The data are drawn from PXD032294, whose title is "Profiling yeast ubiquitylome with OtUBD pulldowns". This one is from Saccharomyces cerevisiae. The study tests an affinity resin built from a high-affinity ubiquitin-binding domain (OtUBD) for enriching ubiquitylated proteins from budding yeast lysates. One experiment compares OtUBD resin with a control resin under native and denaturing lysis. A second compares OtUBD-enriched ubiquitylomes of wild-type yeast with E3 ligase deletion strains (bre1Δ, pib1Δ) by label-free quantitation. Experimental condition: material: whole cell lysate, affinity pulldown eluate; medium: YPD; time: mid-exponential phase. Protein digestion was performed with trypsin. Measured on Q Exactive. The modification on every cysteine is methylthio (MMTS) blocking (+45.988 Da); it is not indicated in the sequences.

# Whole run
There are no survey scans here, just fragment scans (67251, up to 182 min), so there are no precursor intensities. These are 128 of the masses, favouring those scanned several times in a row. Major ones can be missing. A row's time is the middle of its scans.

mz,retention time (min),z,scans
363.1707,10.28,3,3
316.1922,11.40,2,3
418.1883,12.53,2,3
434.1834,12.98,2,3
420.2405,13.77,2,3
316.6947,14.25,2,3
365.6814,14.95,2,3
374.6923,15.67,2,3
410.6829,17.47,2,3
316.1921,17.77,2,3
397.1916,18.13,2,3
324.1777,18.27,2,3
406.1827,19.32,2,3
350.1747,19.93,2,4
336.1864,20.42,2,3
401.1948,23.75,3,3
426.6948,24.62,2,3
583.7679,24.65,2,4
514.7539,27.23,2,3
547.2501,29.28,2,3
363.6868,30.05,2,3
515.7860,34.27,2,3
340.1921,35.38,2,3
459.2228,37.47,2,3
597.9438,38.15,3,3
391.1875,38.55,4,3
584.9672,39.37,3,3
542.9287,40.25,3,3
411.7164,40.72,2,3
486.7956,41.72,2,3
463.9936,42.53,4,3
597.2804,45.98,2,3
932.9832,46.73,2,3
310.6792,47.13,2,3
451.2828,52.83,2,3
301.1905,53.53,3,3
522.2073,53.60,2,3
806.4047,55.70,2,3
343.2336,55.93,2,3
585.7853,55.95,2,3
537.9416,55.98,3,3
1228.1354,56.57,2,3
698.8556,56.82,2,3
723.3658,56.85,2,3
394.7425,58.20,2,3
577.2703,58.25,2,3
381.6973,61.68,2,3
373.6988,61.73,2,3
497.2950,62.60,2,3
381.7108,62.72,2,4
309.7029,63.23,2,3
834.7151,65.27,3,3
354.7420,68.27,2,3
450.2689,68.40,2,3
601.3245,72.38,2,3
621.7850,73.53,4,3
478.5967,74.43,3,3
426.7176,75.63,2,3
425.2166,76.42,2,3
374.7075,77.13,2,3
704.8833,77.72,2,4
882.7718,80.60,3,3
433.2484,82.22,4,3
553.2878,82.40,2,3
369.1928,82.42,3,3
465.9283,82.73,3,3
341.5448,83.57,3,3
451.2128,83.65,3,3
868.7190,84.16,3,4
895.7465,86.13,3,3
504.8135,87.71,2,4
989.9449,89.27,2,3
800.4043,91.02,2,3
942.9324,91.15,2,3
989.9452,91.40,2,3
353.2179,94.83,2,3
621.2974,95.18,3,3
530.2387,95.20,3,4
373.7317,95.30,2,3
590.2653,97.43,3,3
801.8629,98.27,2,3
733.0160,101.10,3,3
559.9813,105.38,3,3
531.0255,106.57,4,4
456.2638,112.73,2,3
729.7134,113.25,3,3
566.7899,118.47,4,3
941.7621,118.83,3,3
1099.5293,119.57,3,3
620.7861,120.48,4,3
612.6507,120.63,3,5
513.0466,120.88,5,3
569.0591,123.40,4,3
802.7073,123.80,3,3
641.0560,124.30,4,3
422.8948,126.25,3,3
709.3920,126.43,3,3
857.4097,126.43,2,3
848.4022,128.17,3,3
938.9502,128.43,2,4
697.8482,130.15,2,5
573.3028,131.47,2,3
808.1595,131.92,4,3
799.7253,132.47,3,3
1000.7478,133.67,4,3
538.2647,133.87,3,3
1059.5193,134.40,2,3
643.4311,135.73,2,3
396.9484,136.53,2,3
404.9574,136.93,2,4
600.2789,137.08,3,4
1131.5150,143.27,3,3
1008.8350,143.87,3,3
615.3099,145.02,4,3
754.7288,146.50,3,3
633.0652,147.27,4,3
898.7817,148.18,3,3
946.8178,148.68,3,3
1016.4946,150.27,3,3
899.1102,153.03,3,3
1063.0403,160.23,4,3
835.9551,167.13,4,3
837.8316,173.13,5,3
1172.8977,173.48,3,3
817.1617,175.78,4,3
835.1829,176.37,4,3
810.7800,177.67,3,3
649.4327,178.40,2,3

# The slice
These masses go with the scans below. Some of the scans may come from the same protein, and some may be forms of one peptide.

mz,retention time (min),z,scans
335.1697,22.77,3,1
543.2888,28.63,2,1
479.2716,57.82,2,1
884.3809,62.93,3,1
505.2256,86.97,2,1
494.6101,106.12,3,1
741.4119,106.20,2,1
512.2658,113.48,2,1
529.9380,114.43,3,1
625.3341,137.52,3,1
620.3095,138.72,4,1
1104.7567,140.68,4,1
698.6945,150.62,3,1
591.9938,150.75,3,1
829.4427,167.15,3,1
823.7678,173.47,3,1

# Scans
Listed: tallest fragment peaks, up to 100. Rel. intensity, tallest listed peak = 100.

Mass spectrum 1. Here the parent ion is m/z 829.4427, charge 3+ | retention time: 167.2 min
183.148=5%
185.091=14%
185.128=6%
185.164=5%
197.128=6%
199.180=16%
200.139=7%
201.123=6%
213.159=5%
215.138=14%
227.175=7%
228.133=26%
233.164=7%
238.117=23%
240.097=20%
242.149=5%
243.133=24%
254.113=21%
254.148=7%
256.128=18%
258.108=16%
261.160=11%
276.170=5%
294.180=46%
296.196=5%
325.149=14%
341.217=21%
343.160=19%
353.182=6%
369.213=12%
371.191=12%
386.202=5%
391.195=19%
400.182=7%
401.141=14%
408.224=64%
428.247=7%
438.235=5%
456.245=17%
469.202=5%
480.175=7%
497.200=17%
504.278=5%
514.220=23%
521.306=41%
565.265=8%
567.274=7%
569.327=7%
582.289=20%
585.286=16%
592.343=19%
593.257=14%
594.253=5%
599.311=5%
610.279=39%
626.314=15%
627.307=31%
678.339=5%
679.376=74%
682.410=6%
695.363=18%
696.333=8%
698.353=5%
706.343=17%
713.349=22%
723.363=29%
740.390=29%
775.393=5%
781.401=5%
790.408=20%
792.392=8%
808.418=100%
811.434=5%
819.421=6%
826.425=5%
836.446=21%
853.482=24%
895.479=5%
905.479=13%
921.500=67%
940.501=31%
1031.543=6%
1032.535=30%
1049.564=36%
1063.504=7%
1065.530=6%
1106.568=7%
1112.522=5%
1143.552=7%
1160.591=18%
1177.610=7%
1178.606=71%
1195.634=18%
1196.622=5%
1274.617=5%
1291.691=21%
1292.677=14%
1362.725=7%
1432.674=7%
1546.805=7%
Assigned peaks: 185.091 (internal SP), 185.128 (internal AI), 199.180 (internal IL-CO), 200.139 (a2), 201.123 (internal LS), 215.138 (internal IE-CO), 227.175 (internal IL), 228.133 (b2), 238.117 (internal PSA-H2O), 240.097 (internal EQ-H2O), 242.149 (internal QL), 243.133 (internal IE), 256.128 (internal PSA), 258.108 (internal EQ), 261.160 (y4++), 276.170 (y2-H2O), 294.180 (y2), 341.217 (internal NIL), 343.160 (internal DNI), 353.182 (internal IEQ-H2O), 369.213 (internal PSAI), 371.191 (internal IEQ), 386.202 (internal SALN), 391.195 (y3-NH3), 400.182 (b4), 401.141 (internal NGDN), 408.224 (y3), 456.245 (internal DNIL), 497.200 (b5-NH3), 504.278 (y4-NH3), 514.220 (b5), 521.306 (y4), 592.343 (y5), 599.311 (a6), 610.279 (b6-NH3), 626.314 (internal PSAIEQ), 627.307 (b6), 679.376 (y6), 723.363 (b7-NH3), 740.390 (b7), 790.408 (y7-H2O), 808.418 (y7), 836.446 (b8-NH3), 853.482 (b8), 921.500 (y8), 940.501 (b9), 1031.543 (y9-H2O), 1032.535 (y9-NH3), 1049.564 (y9), 1106.568 (b11-H2O), 1160.591 (y10-H2O), 1177.610 (b12-H2O), 1178.606 (y10), 1195.634 (b12), 1291.691 (y11), 1362.725 (y12), 1546.805 (y14)
Best candidate: INGDNILLSPSAIEQLESALNFK [high, 98%]
From: U1 SNP1-associating protein 1 (USA1, Q03714)

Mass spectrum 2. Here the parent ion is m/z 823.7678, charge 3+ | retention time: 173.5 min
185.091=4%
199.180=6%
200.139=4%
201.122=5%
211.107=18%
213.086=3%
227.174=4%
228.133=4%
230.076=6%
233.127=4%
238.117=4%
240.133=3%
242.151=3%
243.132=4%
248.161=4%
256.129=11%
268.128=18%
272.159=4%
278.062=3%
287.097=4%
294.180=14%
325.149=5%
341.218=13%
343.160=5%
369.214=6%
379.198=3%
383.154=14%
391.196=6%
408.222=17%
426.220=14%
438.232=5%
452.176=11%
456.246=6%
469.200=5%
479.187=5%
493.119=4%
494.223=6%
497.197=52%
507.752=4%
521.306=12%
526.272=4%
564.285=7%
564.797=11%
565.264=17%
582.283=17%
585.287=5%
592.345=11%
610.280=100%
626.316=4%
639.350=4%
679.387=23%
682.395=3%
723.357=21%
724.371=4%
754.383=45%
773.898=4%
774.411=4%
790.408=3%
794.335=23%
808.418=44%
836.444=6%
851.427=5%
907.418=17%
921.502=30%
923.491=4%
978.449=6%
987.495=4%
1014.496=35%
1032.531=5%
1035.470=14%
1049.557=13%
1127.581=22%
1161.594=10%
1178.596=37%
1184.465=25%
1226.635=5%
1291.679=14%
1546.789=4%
Compared with scan 1, the neutral mass is about 17.02 Da lighter. Recurring here: scan 1's y2, y3, y4, y5, y7, y8, y9 and y14. Moved by the same mass: that scan's b2 to 211.107, b4 to 383.154, b5 to 497.197, b6 to 610.280, b7 to 723.357.
Assigned peaks: 185.091 (internal SP), 199.180 (internal IL-CO), 200.139 (internal NI-CO), 201.122 (internal LS), 211.107 (b2), 227.174 (internal IL), 228.133 (internal NI), 230.076 (internal DN), 238.117 (internal PSA-H2O), 240.133 (a3), 242.151 (internal QL), 243.132 (internal IE), 256.129 (internal PSA), 268.128 (b3), 272.159 (internal SAI), 287.097 (internal GDN), 294.180 (y2), 341.218 (internal NIL), 343.160 (internal DNI), 369.214 (internal PSAI), 383.154 (b4), 391.196 (y3-NH3), 408.222 (y3), 456.246 (internal DNIL), 469.200 (a5), 479.187 (b5-H2O), 497.197 (b5), 521.306 (y4), 582.283 (a6), 592.345 (y5), 610.280 (b6), 626.316 (internal PSAIEQ), 723.357 (b7), 773.898 (y14++), 790.408 (y7-H2O), 808.418 (y7), 836.444 (b8), 921.502 (y8), 923.491 (b9), 1032.531 (y9-NH3), 1049.557 (y9), 1178.596 (b12), 1291.679 (b13), 1546.789 (y14)
Best candidate: IN(-nh3)GDNILLSPSAIEQLESALNFK [medium, 65%]
From: U1 SNP1-associating protein 1 (USA1, Q03714), if the peptide is right

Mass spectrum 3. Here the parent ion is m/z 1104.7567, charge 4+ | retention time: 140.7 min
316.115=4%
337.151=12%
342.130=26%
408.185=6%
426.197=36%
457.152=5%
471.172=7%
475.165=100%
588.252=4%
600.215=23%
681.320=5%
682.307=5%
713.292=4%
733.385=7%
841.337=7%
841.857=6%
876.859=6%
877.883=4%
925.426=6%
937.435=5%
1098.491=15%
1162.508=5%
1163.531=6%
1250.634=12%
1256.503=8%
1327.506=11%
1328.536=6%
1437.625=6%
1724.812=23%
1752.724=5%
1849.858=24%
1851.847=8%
Assigned peaks: 316.115 (internal DEA), 337.151 (b3-H2O), 342.130 (internal PDE), 408.185 (b4-H2O), 426.197 (b4), 457.152 (y4-H2O), 471.172 (internal PDEE), 475.165 (y4), 588.252 (y5), 600.215 (internal PDEEE), 681.320 (b7), 937.435 (b9), 1162.508 (y21++), 1437.625 (b13), 1724.812 (y16), 1752.724 (b16)
Best candidate: EQPAPSAQQQENEDEALIIPDEEEPTATGAQPHLYIPDED as its M+1 isotope [fairly high, 90%]
From: U1 SNP1-associating protein 1 (USA1, Q03714)

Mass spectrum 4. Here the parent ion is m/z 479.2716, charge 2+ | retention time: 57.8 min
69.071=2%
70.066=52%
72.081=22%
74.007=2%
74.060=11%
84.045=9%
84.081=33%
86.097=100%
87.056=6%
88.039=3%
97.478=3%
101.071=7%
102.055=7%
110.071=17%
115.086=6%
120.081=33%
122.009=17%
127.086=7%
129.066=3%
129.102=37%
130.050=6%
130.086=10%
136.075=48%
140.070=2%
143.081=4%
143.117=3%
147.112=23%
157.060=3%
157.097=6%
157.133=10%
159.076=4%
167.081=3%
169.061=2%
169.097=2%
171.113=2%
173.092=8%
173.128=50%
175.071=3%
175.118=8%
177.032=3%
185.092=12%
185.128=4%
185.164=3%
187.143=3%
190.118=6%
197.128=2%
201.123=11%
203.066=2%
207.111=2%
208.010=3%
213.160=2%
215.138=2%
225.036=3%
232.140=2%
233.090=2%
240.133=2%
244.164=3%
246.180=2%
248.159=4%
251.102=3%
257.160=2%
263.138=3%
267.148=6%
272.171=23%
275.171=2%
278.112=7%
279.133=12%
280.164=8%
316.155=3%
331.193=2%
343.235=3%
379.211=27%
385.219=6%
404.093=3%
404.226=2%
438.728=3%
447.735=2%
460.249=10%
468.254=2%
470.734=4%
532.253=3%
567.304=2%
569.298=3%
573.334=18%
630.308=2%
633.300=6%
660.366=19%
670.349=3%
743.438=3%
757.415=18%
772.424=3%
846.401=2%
Assigned peaks: 70.066 (immonium P), 84.045 (immonium Q-NH3), 84.081 (immonium K-NH3), 86.097 (immonium L/I), 101.071 (immonium Q), 129.102 (y1-H2O), 130.086 (y1-NH3), 143.117 (internal LG-CO), 147.112 (y1), 157.097 (internal PS-CO), 167.081 (internal PS-H2O), 171.113 (internal LG), 173.128 (a2), 185.092 (internal PS), 201.123 (b2), 257.160 (y2-H2O), 275.171 (y2), 280.164 (b3-H2O), 379.211 (y7++), 385.219 (y3-H2O), 460.249 (y4), 573.334 (y5), 660.366 (y6), 757.415 (y7)
Best candidate: SLPSLGQQK [high, 99%]
From: Cytoplasmic tRNA 2-thiolation protein 2 (NCS2, P53923)

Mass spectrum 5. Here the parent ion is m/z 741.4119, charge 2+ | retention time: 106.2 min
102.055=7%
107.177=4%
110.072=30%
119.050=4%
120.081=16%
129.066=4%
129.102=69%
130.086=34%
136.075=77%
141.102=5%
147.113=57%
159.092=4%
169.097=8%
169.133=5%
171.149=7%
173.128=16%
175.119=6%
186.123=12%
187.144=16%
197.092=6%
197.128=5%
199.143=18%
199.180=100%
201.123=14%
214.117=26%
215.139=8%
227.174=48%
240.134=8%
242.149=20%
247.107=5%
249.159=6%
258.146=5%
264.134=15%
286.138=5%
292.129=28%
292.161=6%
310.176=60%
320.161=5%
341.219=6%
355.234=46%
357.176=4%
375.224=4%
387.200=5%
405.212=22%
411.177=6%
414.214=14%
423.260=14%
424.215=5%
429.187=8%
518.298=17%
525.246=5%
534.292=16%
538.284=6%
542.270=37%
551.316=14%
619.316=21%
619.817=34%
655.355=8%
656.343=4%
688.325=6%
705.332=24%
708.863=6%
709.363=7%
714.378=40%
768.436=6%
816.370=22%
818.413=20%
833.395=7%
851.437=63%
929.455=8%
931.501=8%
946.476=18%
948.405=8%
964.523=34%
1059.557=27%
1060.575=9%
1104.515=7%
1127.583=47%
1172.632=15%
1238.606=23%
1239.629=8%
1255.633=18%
Assigned peaks: 110.072 (immonium H), 129.102 (y1-H2O), 130.086 (y1-NH3), 136.075 (immonium Y), 147.113 (y1), 199.180 (a2), 227.174 (b2), 242.149 (internal LQ), 264.134 (internal QY-CO), 292.129 (internal QY), 310.176 (y2), 355.234 (b3), 405.212 (internal LQY), 414.214 (internal YIH), 423.260 (y3), 429.187 (internal HYQ), 518.298 (b4), 534.292 (y4-NH3), 542.270 (internal QYIH), 551.316 (y4), 619.817 (y9-NH3++), 714.378 (y5), 768.436 (b6), 851.437 (y6), 931.501 (b7), 964.523 (y7), 1059.557 (b8), 1127.583 (y8), 1172.632 (b9), 1238.606 (y9-NH3), 1255.633 (y9)
Best candidate: LLQYIHYQIYK [high, 99%]
From: U1 SNP1-associating protein 1 (USA1, Q03714)

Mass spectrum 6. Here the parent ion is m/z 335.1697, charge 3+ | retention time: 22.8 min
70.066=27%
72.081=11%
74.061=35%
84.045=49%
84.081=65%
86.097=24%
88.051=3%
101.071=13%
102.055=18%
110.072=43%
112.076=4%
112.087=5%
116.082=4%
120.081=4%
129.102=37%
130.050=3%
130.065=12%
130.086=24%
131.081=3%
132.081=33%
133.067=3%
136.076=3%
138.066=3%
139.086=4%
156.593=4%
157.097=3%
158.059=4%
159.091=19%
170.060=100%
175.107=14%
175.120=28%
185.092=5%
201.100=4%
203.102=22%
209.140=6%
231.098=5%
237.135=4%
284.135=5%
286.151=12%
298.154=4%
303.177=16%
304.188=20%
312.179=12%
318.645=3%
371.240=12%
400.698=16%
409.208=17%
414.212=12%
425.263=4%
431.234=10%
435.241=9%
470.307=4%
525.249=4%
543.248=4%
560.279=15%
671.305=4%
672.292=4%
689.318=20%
Assigned peaks: 84.045 (immonium E-H2O), 84.081 (immonium K-NH3), 101.071 (immonium Q), 102.055 (immonium E), 112.087 (immonium R-NH3), 159.091 (immonium W), 175.120 (y1), 286.151 (y2-NH3), 298.154 (b2-NH3), 303.177 (y2), 400.698 (y6-NH3++), 409.208 (y6++), 414.212 (y3-NH3), 431.234 (y3), 543.248 (y4-NH3), 560.279 (y4), 671.305 (y5-H2O), 672.292 (y5-NH3), 689.318 (y5)
Best candidate: WKEEQQR [high, 99%]
From: tRNA (carboxymethyluridine(34)-5-O)-methyltransferase (TRM9, P49957)

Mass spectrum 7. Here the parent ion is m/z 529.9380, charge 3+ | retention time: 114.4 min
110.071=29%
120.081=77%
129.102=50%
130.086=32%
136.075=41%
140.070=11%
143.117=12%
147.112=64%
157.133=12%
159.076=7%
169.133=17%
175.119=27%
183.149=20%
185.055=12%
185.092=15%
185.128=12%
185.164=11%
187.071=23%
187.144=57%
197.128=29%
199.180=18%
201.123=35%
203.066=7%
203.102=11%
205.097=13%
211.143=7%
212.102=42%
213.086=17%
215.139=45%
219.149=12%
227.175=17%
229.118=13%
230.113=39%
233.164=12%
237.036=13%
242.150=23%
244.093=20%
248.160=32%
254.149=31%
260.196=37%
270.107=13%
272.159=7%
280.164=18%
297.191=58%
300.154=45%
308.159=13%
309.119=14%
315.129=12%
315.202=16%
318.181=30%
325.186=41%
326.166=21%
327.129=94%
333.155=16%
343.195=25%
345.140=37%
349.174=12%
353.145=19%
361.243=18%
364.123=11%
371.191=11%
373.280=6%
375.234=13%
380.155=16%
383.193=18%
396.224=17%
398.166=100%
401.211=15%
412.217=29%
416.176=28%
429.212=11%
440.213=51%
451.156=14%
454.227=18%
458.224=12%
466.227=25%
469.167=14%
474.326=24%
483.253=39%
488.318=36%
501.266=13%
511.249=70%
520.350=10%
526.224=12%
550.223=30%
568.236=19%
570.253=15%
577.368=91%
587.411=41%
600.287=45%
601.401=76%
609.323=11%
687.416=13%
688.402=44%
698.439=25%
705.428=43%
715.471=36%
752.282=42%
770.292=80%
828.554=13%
Assigned peaks: 110.071 (immonium H), 120.081 (immonium F), 129.102 (y1-H2O), 130.086 (y1-NH3), 147.112 (y1), 187.144 (y3++), 260.196 (y2), 318.181 (internal GFI), 333.155 (internal QGF), 364.123 (b3-H2O), 373.280 (y3), 451.156 (b4-H2O), 469.167 (b4), 520.350 (y4), 526.224 (b10-NH3++), 550.223 (b5-H2O), 568.236 (b5), 577.368 (y5), 688.402 (y6-NH3), 705.428 (y6), 752.282 (b7-H2O), 770.292 (b7)
Best candidate: EDHSVSDLQGFIIK [high, 99%]
From: U1 SNP1-associating protein 1 (USA1, Q03714)

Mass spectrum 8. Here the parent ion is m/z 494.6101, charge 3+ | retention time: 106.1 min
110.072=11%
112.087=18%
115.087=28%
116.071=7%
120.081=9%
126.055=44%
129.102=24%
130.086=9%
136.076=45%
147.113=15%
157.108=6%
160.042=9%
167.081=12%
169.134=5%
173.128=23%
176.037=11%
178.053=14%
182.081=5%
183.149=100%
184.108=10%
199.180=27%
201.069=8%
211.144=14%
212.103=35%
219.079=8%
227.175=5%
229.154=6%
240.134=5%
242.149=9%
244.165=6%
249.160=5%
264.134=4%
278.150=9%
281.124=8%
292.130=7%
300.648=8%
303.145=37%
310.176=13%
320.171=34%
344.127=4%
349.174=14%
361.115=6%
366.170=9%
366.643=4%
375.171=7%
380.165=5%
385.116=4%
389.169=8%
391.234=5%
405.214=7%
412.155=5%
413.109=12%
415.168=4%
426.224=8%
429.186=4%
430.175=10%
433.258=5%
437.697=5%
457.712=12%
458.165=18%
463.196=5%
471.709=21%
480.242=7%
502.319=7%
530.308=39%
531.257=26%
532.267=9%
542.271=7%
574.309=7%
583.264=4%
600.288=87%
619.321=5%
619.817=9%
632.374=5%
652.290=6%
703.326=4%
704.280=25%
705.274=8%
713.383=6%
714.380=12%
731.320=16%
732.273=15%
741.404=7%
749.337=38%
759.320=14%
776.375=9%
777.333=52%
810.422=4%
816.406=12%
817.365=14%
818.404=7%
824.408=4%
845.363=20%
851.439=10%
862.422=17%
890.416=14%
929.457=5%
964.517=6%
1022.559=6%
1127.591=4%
The same neutral mass as scan 5, at another charge and at about the same time. Recurring here: that scan's b2, y1, y2, y5, y6, y7 and y8.
Assigned peaks: 110.072 (immonium H), 129.102 (y1-H2O), 130.086 (y1-NH3), 136.076 (immonium Y), 147.113 (y1), 199.180 (a2), 227.175 (b2), 310.176 (y2), 426.224 (y6++), 619.817 (y9-NH3++), 714.380 (y5), 851.439 (y6), 964.517 (y7), 1127.591 (y8)
Best candidate: LLQYIHYQIYK [fairly high, 90%]
From: U1 SNP1-associating protein 1 (USA1, Q03714)

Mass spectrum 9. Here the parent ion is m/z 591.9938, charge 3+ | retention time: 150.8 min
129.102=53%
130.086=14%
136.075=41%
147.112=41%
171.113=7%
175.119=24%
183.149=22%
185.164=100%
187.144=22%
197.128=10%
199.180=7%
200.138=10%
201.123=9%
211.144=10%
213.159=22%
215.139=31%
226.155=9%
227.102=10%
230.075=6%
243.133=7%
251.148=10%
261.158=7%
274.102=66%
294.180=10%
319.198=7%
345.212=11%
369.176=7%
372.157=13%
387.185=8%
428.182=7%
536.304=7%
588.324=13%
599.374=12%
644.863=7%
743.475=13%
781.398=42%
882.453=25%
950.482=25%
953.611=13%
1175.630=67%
Assigned peaks: 129.102 (y1-H2O), 130.086 (y1-NH3), 147.112 (y1), 183.149 (internal IP-CO), 185.164 (a2), 201.123 (internal LS), 211.144 (internal IP), 213.159 (b2), 215.139 (internal EI-CO), 226.155 (internal PK), 243.133 (internal EI), 261.158 (internal LF), 274.102 (internal SGE), 294.180 (y2), 387.185 (internal LSGE), 536.304 (y4), 588.324 (y10++), 644.863 (y11++), 781.398 (y14++), 950.482 (y8), 1175.630 (y10)
Best candidate: VLSGEIPKDALDELFK [fairly high, 90%]
From: U1 SNP1-associating protein 1 (USA1, Q03714)

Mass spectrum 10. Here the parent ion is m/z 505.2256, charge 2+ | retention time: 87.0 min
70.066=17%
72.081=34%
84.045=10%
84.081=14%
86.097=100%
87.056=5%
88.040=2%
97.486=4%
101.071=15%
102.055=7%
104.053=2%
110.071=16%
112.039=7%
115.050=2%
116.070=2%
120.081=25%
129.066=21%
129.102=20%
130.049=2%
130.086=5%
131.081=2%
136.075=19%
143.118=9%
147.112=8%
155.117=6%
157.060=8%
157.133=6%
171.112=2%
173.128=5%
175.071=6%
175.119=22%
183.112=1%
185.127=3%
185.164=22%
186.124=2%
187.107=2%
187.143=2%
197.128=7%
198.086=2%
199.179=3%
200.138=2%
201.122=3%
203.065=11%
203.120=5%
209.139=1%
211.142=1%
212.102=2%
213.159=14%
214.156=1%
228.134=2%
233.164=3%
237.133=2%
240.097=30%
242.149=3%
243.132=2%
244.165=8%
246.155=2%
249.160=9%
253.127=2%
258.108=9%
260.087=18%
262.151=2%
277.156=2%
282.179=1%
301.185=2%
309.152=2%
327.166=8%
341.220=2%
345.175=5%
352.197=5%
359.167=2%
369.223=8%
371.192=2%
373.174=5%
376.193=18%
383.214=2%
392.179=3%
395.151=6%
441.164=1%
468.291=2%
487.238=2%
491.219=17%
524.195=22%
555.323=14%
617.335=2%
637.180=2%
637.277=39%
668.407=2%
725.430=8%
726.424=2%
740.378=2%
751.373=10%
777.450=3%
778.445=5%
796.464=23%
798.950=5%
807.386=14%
Assigned peaks: 84.045 (immonium E-H2O), 86.097 (immonium L/I), 88.040 (immonium D), 102.055 (immonium E), 175.071 (a2), 175.119 (y1), 203.065 (b2), 246.155 (y2), 260.087 (b3), 345.175 (a4), 373.174 (b4), 395.151 (y3), 524.195 (y4), 637.277 (y5), 807.386 (y7)
Best candidate: SDGLIECAR [high, 99%]
From: tRNA (carboxymethyluridine(34)-5-O)-methyltransferase (TRM9, P49957)
Further peaks fit a co-eluting peptide: VLAGISVPPR (2+), giving 213.159 (b2), 341.220 (b4), 369.223 (y3), 468.291 (y4), 555.323 (y5), 668.407 (y6), 725.430 (y7), 796.464 (y8)

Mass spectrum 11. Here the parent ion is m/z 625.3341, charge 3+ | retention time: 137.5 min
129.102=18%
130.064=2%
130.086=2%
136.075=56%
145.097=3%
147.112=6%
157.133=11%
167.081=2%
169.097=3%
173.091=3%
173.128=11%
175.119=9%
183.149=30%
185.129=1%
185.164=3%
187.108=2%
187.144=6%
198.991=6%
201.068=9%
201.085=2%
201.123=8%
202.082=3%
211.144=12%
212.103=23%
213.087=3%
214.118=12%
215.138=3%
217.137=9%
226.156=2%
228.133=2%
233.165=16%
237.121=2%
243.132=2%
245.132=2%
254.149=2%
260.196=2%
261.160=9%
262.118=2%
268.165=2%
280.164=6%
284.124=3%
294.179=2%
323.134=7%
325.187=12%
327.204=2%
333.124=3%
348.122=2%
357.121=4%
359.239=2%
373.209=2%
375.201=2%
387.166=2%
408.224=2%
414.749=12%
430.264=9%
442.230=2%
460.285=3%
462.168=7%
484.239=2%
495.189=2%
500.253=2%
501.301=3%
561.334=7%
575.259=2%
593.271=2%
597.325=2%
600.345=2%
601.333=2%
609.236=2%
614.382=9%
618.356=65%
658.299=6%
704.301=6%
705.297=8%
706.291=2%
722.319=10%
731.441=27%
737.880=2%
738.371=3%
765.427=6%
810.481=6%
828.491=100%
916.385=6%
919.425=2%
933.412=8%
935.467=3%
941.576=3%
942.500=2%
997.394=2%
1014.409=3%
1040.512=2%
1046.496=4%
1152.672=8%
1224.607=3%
Assigned peaks: 157.133 (internal LA-CO), 175.119 (y1), 183.149 (internal LP-CO), 185.129 (internal LA), 187.144 (internal TL-CO), 202.082 (internal NS), 211.144 (internal LP), 212.103 (internal PN), 215.138 (internal TL), 228.133 (internal NL), 233.165 (a2), 261.160 (b2), 262.118 (internal FN), 268.165 (internal PIG), 325.187 (internal PNL), 333.124 (internal NSM), 348.122 (internal SME), 359.239 (y3), 373.209 (internal IGTT), 375.201 (b3), 414.749 (y8++), 460.285 (y4), 462.168 (internal NSME), 561.334 (y5), 575.259 (b5-H2O), 593.271 (b5), 600.345 (y6-H2O), 601.333 (y6-NH3), 618.356 (y6), 704.301 (b6-H2O), 705.297 (b6-NH3), 722.319 (b6), 731.441 (y7), 810.481 (y8-H2O), 828.491 (y8), 916.385 (b8-NH3), 933.412 (b8), 941.576 (y9), 1046.496 (b9), 1152.672 (y11)
Best candidate: IFNSMEPNLPIGTTLAR [high, 99%]
From: U1 SNP1-associating protein 1 (USA1, Q03714)

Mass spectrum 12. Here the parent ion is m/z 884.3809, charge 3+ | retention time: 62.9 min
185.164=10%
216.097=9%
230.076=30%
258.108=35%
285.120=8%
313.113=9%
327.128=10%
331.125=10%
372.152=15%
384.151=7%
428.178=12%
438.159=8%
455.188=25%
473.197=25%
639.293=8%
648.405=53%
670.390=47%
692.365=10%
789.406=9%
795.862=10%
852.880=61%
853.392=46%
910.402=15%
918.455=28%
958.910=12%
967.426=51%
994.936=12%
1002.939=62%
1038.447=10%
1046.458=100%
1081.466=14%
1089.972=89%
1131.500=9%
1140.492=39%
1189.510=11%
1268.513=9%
Assigned peaks: 216.097 (internal NT), 230.076 (internal DN), 258.108 (b3), 313.113 (internal DNT-H2O), 331.125 (internal DNT), 372.152 (b4), 455.188 (b5-H2O), 473.197 (b5), 789.406 (y6), 795.862 (y13++), 852.880 (y14++), 910.402 (y15++), 918.455 (y7), 958.910 (y16-NH3++), 967.426 (y16++), 1002.939 (y17++), 1046.458 (y18++), 1081.466 (y19-NH3++), 1089.972 (y19++), 1131.500 (y20-H2O++), 1140.492 (y20++)
Best candidate: AADNTSSANDNNTVENDESAWNRR [fairly high, 90%]
From: U1 SNP1-associating protein 1 (USA1, Q03714)

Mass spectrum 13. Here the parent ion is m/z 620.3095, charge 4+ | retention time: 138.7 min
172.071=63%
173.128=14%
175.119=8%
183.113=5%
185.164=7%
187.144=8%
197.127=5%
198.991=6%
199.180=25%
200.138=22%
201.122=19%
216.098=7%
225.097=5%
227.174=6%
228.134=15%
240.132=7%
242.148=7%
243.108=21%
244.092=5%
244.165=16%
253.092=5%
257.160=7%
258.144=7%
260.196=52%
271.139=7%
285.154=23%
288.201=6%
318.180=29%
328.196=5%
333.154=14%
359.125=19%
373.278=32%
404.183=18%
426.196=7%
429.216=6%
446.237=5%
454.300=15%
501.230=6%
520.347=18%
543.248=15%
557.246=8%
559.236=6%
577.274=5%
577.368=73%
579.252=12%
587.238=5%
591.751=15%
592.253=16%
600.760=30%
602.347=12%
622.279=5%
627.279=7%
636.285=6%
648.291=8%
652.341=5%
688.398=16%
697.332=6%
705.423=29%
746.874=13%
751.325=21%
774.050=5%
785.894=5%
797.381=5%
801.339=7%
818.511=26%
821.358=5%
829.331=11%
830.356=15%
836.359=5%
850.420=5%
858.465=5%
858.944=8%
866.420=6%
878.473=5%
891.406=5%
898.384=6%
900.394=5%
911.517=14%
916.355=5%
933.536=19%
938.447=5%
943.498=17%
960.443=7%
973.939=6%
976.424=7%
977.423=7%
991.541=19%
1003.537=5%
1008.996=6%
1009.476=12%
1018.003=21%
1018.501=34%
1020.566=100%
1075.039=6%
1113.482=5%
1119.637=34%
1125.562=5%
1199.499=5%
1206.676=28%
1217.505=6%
Assigned peaks: 172.071 (internal GN), 187.144 (y3++), 199.180 (internal II-CO), 200.138 (internal NL-CO), 216.098 (b3), 225.097 (internal HS), 227.174 (internal II), 228.134 (internal NL), 240.132 (internal KE-H2O), 242.148 (internal LQ), 243.108 (internal AGN), 253.092 (internal DH), 258.144 (internal KE), 260.196 (y2), 285.154 (internal GNL), 318.180 (internal GFI), 333.154 (internal QGF), 373.278 (y3), 426.196 (b5-NH3), 446.237 (internal LQGF), 501.230 (b10-H2O++), 520.347 (y4), 559.236 (b11-NH3++), 577.368 (y5), 627.279 (b12-H2O++), 636.285 (b12++), 688.398 (y6-NH3), 705.423 (y6), 785.894 (y14-NH3++), 818.511 (y7), 821.358 (b16-H2O++), 830.356 (b16++), 858.465 (y15++), 933.536 (y8), 943.498 (y17++), 1003.537 (y9-NH3), 1008.996 (y18-H2O++), 1009.476 (y18-NH3++), 1018.003 (y18++), 1018.501 (y18++ isotope), 1020.566 (y9), 1119.637 (y10), 1206.676 (y11)
Best candidate: SAGNLCGIKEDHSVSDLQGFIIK as its M+1 isotope [high, 99%]
From: U1 SNP1-associating protein 1 (USA1, Q03714)

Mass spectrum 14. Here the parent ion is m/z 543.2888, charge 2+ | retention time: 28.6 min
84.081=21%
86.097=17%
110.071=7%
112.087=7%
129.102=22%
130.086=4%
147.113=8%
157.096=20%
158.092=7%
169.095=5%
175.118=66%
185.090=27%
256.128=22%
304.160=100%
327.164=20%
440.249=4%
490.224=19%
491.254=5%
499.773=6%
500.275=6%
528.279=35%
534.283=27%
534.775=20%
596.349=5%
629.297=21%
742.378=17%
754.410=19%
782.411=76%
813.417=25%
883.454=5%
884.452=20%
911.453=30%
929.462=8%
Assigned peaks: 86.097 (immonium L/I), 112.087 (immonium R-NH3), 157.096 (a2), 158.092 (y1-NH3), 169.095 (internal PA), 175.118 (y1), 185.090 (b2), 256.128 (b3), 304.160 (y2), 327.164 (b4), 440.249 (b5), 490.224 (y4), 491.254 (y9-NH3++), 499.773 (y9++), 500.275 (y9++ isotope), 534.283 (parent-H2O++), 534.775 (parent-NH3++), 596.349 (b6), 629.297 (y5-NH3), 742.378 (y6-NH3), 782.411 (b8), 813.417 (y7-NH3), 883.454 (a9), 884.452 (y8-NH3), 911.453 (b9)
Best candidate: SPAAIRGEER [high, 99%]
From: U1 SNP1-associating protein 1 (USA1, Q03714)

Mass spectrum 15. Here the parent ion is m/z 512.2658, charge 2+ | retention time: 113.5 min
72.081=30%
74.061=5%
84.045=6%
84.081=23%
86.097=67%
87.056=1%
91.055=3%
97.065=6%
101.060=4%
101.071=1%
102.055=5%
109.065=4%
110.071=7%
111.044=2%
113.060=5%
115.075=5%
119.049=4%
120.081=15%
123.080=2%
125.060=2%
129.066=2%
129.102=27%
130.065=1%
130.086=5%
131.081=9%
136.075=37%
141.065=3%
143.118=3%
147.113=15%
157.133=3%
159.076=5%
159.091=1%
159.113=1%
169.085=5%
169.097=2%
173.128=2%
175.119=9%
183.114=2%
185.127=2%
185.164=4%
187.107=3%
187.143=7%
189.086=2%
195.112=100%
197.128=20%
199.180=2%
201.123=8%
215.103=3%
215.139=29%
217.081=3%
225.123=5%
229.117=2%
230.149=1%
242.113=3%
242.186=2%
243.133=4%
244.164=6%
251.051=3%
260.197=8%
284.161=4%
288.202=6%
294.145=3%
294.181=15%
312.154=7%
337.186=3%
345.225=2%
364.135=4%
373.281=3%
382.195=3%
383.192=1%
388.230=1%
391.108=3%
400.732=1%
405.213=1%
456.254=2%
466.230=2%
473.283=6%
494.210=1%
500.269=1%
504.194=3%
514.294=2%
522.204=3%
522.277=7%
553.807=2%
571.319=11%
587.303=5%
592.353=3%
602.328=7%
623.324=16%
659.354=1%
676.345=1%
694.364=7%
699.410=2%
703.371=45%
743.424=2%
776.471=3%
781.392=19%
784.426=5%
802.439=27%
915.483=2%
Assigned peaks: 74.061 (immonium T), 84.045 (immonium E-H2O), 84.081 (immonium K-NH3), 86.097 (immonium L/I), 102.055 (a1), 129.102 (y1-H2O), 130.086 (y1-NH3), 147.113 (y1), 215.139 (a2), 225.123 (b2-H2O), 242.186 (y2-H2O), 243.133 (b2), 260.197 (y2), 312.154 (b3-H2O), 364.135 (internal TCL), 373.281 (y3), 382.195 (y7-H2O++), 383.192 (b4-H2O), 522.277 (y4), 623.324 (y5), 676.345 (y6-H2O), 694.364 (y6), 781.392 (y7)
Best candidate: ELSATCLLK [high, 99%]
From: U1 SNP1-associating protein 1 (USA1, Q03714)

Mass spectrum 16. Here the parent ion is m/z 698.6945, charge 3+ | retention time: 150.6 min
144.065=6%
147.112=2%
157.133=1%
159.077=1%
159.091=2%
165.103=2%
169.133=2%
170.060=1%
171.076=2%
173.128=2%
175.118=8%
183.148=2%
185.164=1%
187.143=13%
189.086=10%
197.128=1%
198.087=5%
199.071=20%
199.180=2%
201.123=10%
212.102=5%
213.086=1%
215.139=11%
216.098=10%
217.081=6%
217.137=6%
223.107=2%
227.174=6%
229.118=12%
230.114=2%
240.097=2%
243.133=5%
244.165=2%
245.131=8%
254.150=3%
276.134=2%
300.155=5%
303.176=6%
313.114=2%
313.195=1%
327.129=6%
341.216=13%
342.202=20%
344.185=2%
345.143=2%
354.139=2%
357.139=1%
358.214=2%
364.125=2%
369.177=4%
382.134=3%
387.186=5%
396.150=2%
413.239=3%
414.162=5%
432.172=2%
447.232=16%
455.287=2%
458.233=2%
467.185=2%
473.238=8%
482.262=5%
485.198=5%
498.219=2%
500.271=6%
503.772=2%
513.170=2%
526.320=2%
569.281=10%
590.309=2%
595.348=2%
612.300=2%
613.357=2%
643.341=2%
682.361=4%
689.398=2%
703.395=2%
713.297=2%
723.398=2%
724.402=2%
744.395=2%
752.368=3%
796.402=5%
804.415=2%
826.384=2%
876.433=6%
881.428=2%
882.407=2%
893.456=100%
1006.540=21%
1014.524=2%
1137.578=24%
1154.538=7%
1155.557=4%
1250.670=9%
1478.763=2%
Assigned peaks: 159.077 (internal SA), 175.118 (y1), 189.086 (a2), 198.087 (internal QS-H2O), 199.071 (b2-H2O), 199.180 (internal LL-CO), 201.123 (internal ID-CO), 212.102 (internal PN), 216.098 (internal QS), 217.081 (b2), 217.137 (internal LM-CO), 227.174 (internal LL), 229.118 (internal ID), 230.114 (internal TQ), 245.131 (internal LM), 276.134 (y4-H2O++), 300.155 (internal AID), 303.176 (y2), 327.129 (b3-H2O), 342.202 (internal IDL), 345.143 (b3), 358.214 (internal LLM), 387.186 (internal SAID), 413.239 (internal AIDL), 414.162 (b4-H2O), 432.172 (b4), 447.232 (y7++), 455.287 (internal IDLL), 473.238 (internal DLLM), 485.198 (b5-H2O), 503.772 (y8++), 569.281 (y4), 682.361 (y5), 796.402 (y6), 826.384 (b8-H2O), 876.433 (y7-NH3), 893.456 (y7), 1006.540 (y8), 1137.578 (y9), 1250.670 (y10), 1478.763 (y12)
Best candidate: DTQSAIDLLMIPNLHEQR [high, 99%]
From: U1 SNP1-associating protein 1 (USA1, Q03714)

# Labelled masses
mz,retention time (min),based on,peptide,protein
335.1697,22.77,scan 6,WKEEQQR,TRM9
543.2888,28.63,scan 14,SPAAIRGEER,USA1
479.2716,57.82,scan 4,SLPSLGQQK,NCS2
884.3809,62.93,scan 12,AADNTSSANDNNTVENDESAWNRR,USA1
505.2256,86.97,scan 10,SDGLIECAR,TRM9
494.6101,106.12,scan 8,LLQYIHYQIYK,USA1
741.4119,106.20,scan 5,LLQYIHYQIYK,USA1
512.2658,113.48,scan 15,ELSATCLLK,USA1
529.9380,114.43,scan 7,EDHSVSDLQGFIIK,USA1
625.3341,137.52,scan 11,IFNSMEPNLPIGTTLAR,USA1
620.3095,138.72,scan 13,SAGNLCGIKEDHSVSDLQGFIIK as its M+1 isotope,USA1
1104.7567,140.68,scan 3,EQPAPSAQQQENEDEALIIPDEEEPTATGAQPHLYIPDED as its M+1 isotope,USA1
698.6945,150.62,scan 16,DTQSAIDLLMIPNLHEQR,USA1
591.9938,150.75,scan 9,VLSGEIPKDALDELFK,USA1
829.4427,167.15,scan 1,INGDNILLSPSAIEQLESALNFK,USA1
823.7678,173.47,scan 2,IN(-nh3)GDNILLSPSAIEQLESALNFK (uncertain),"USA1, if the peptide is right"

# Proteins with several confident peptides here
- Scans 1, 3, 5, 7, 8, 9, 11, 12, 13, 14, 15 and 16: 11 peptides of U1 SNP1-associating protein 1 (USA1, Q03714). These scans cover residues 39-49, 85-93, 149-165, 180-202, 387-396, 461-483, 502-525, 628-645, 673-688 and 799-838 of its 838 residues. Scan 2 may belong here too.
- Scans 6 and 10: 2 peptides of tRNA (carboxymethyluridine(34)-5-O)-methyltransferase (TRM9, P49957). These scans cover residues 74-82 and 210-216 of its 279 residues.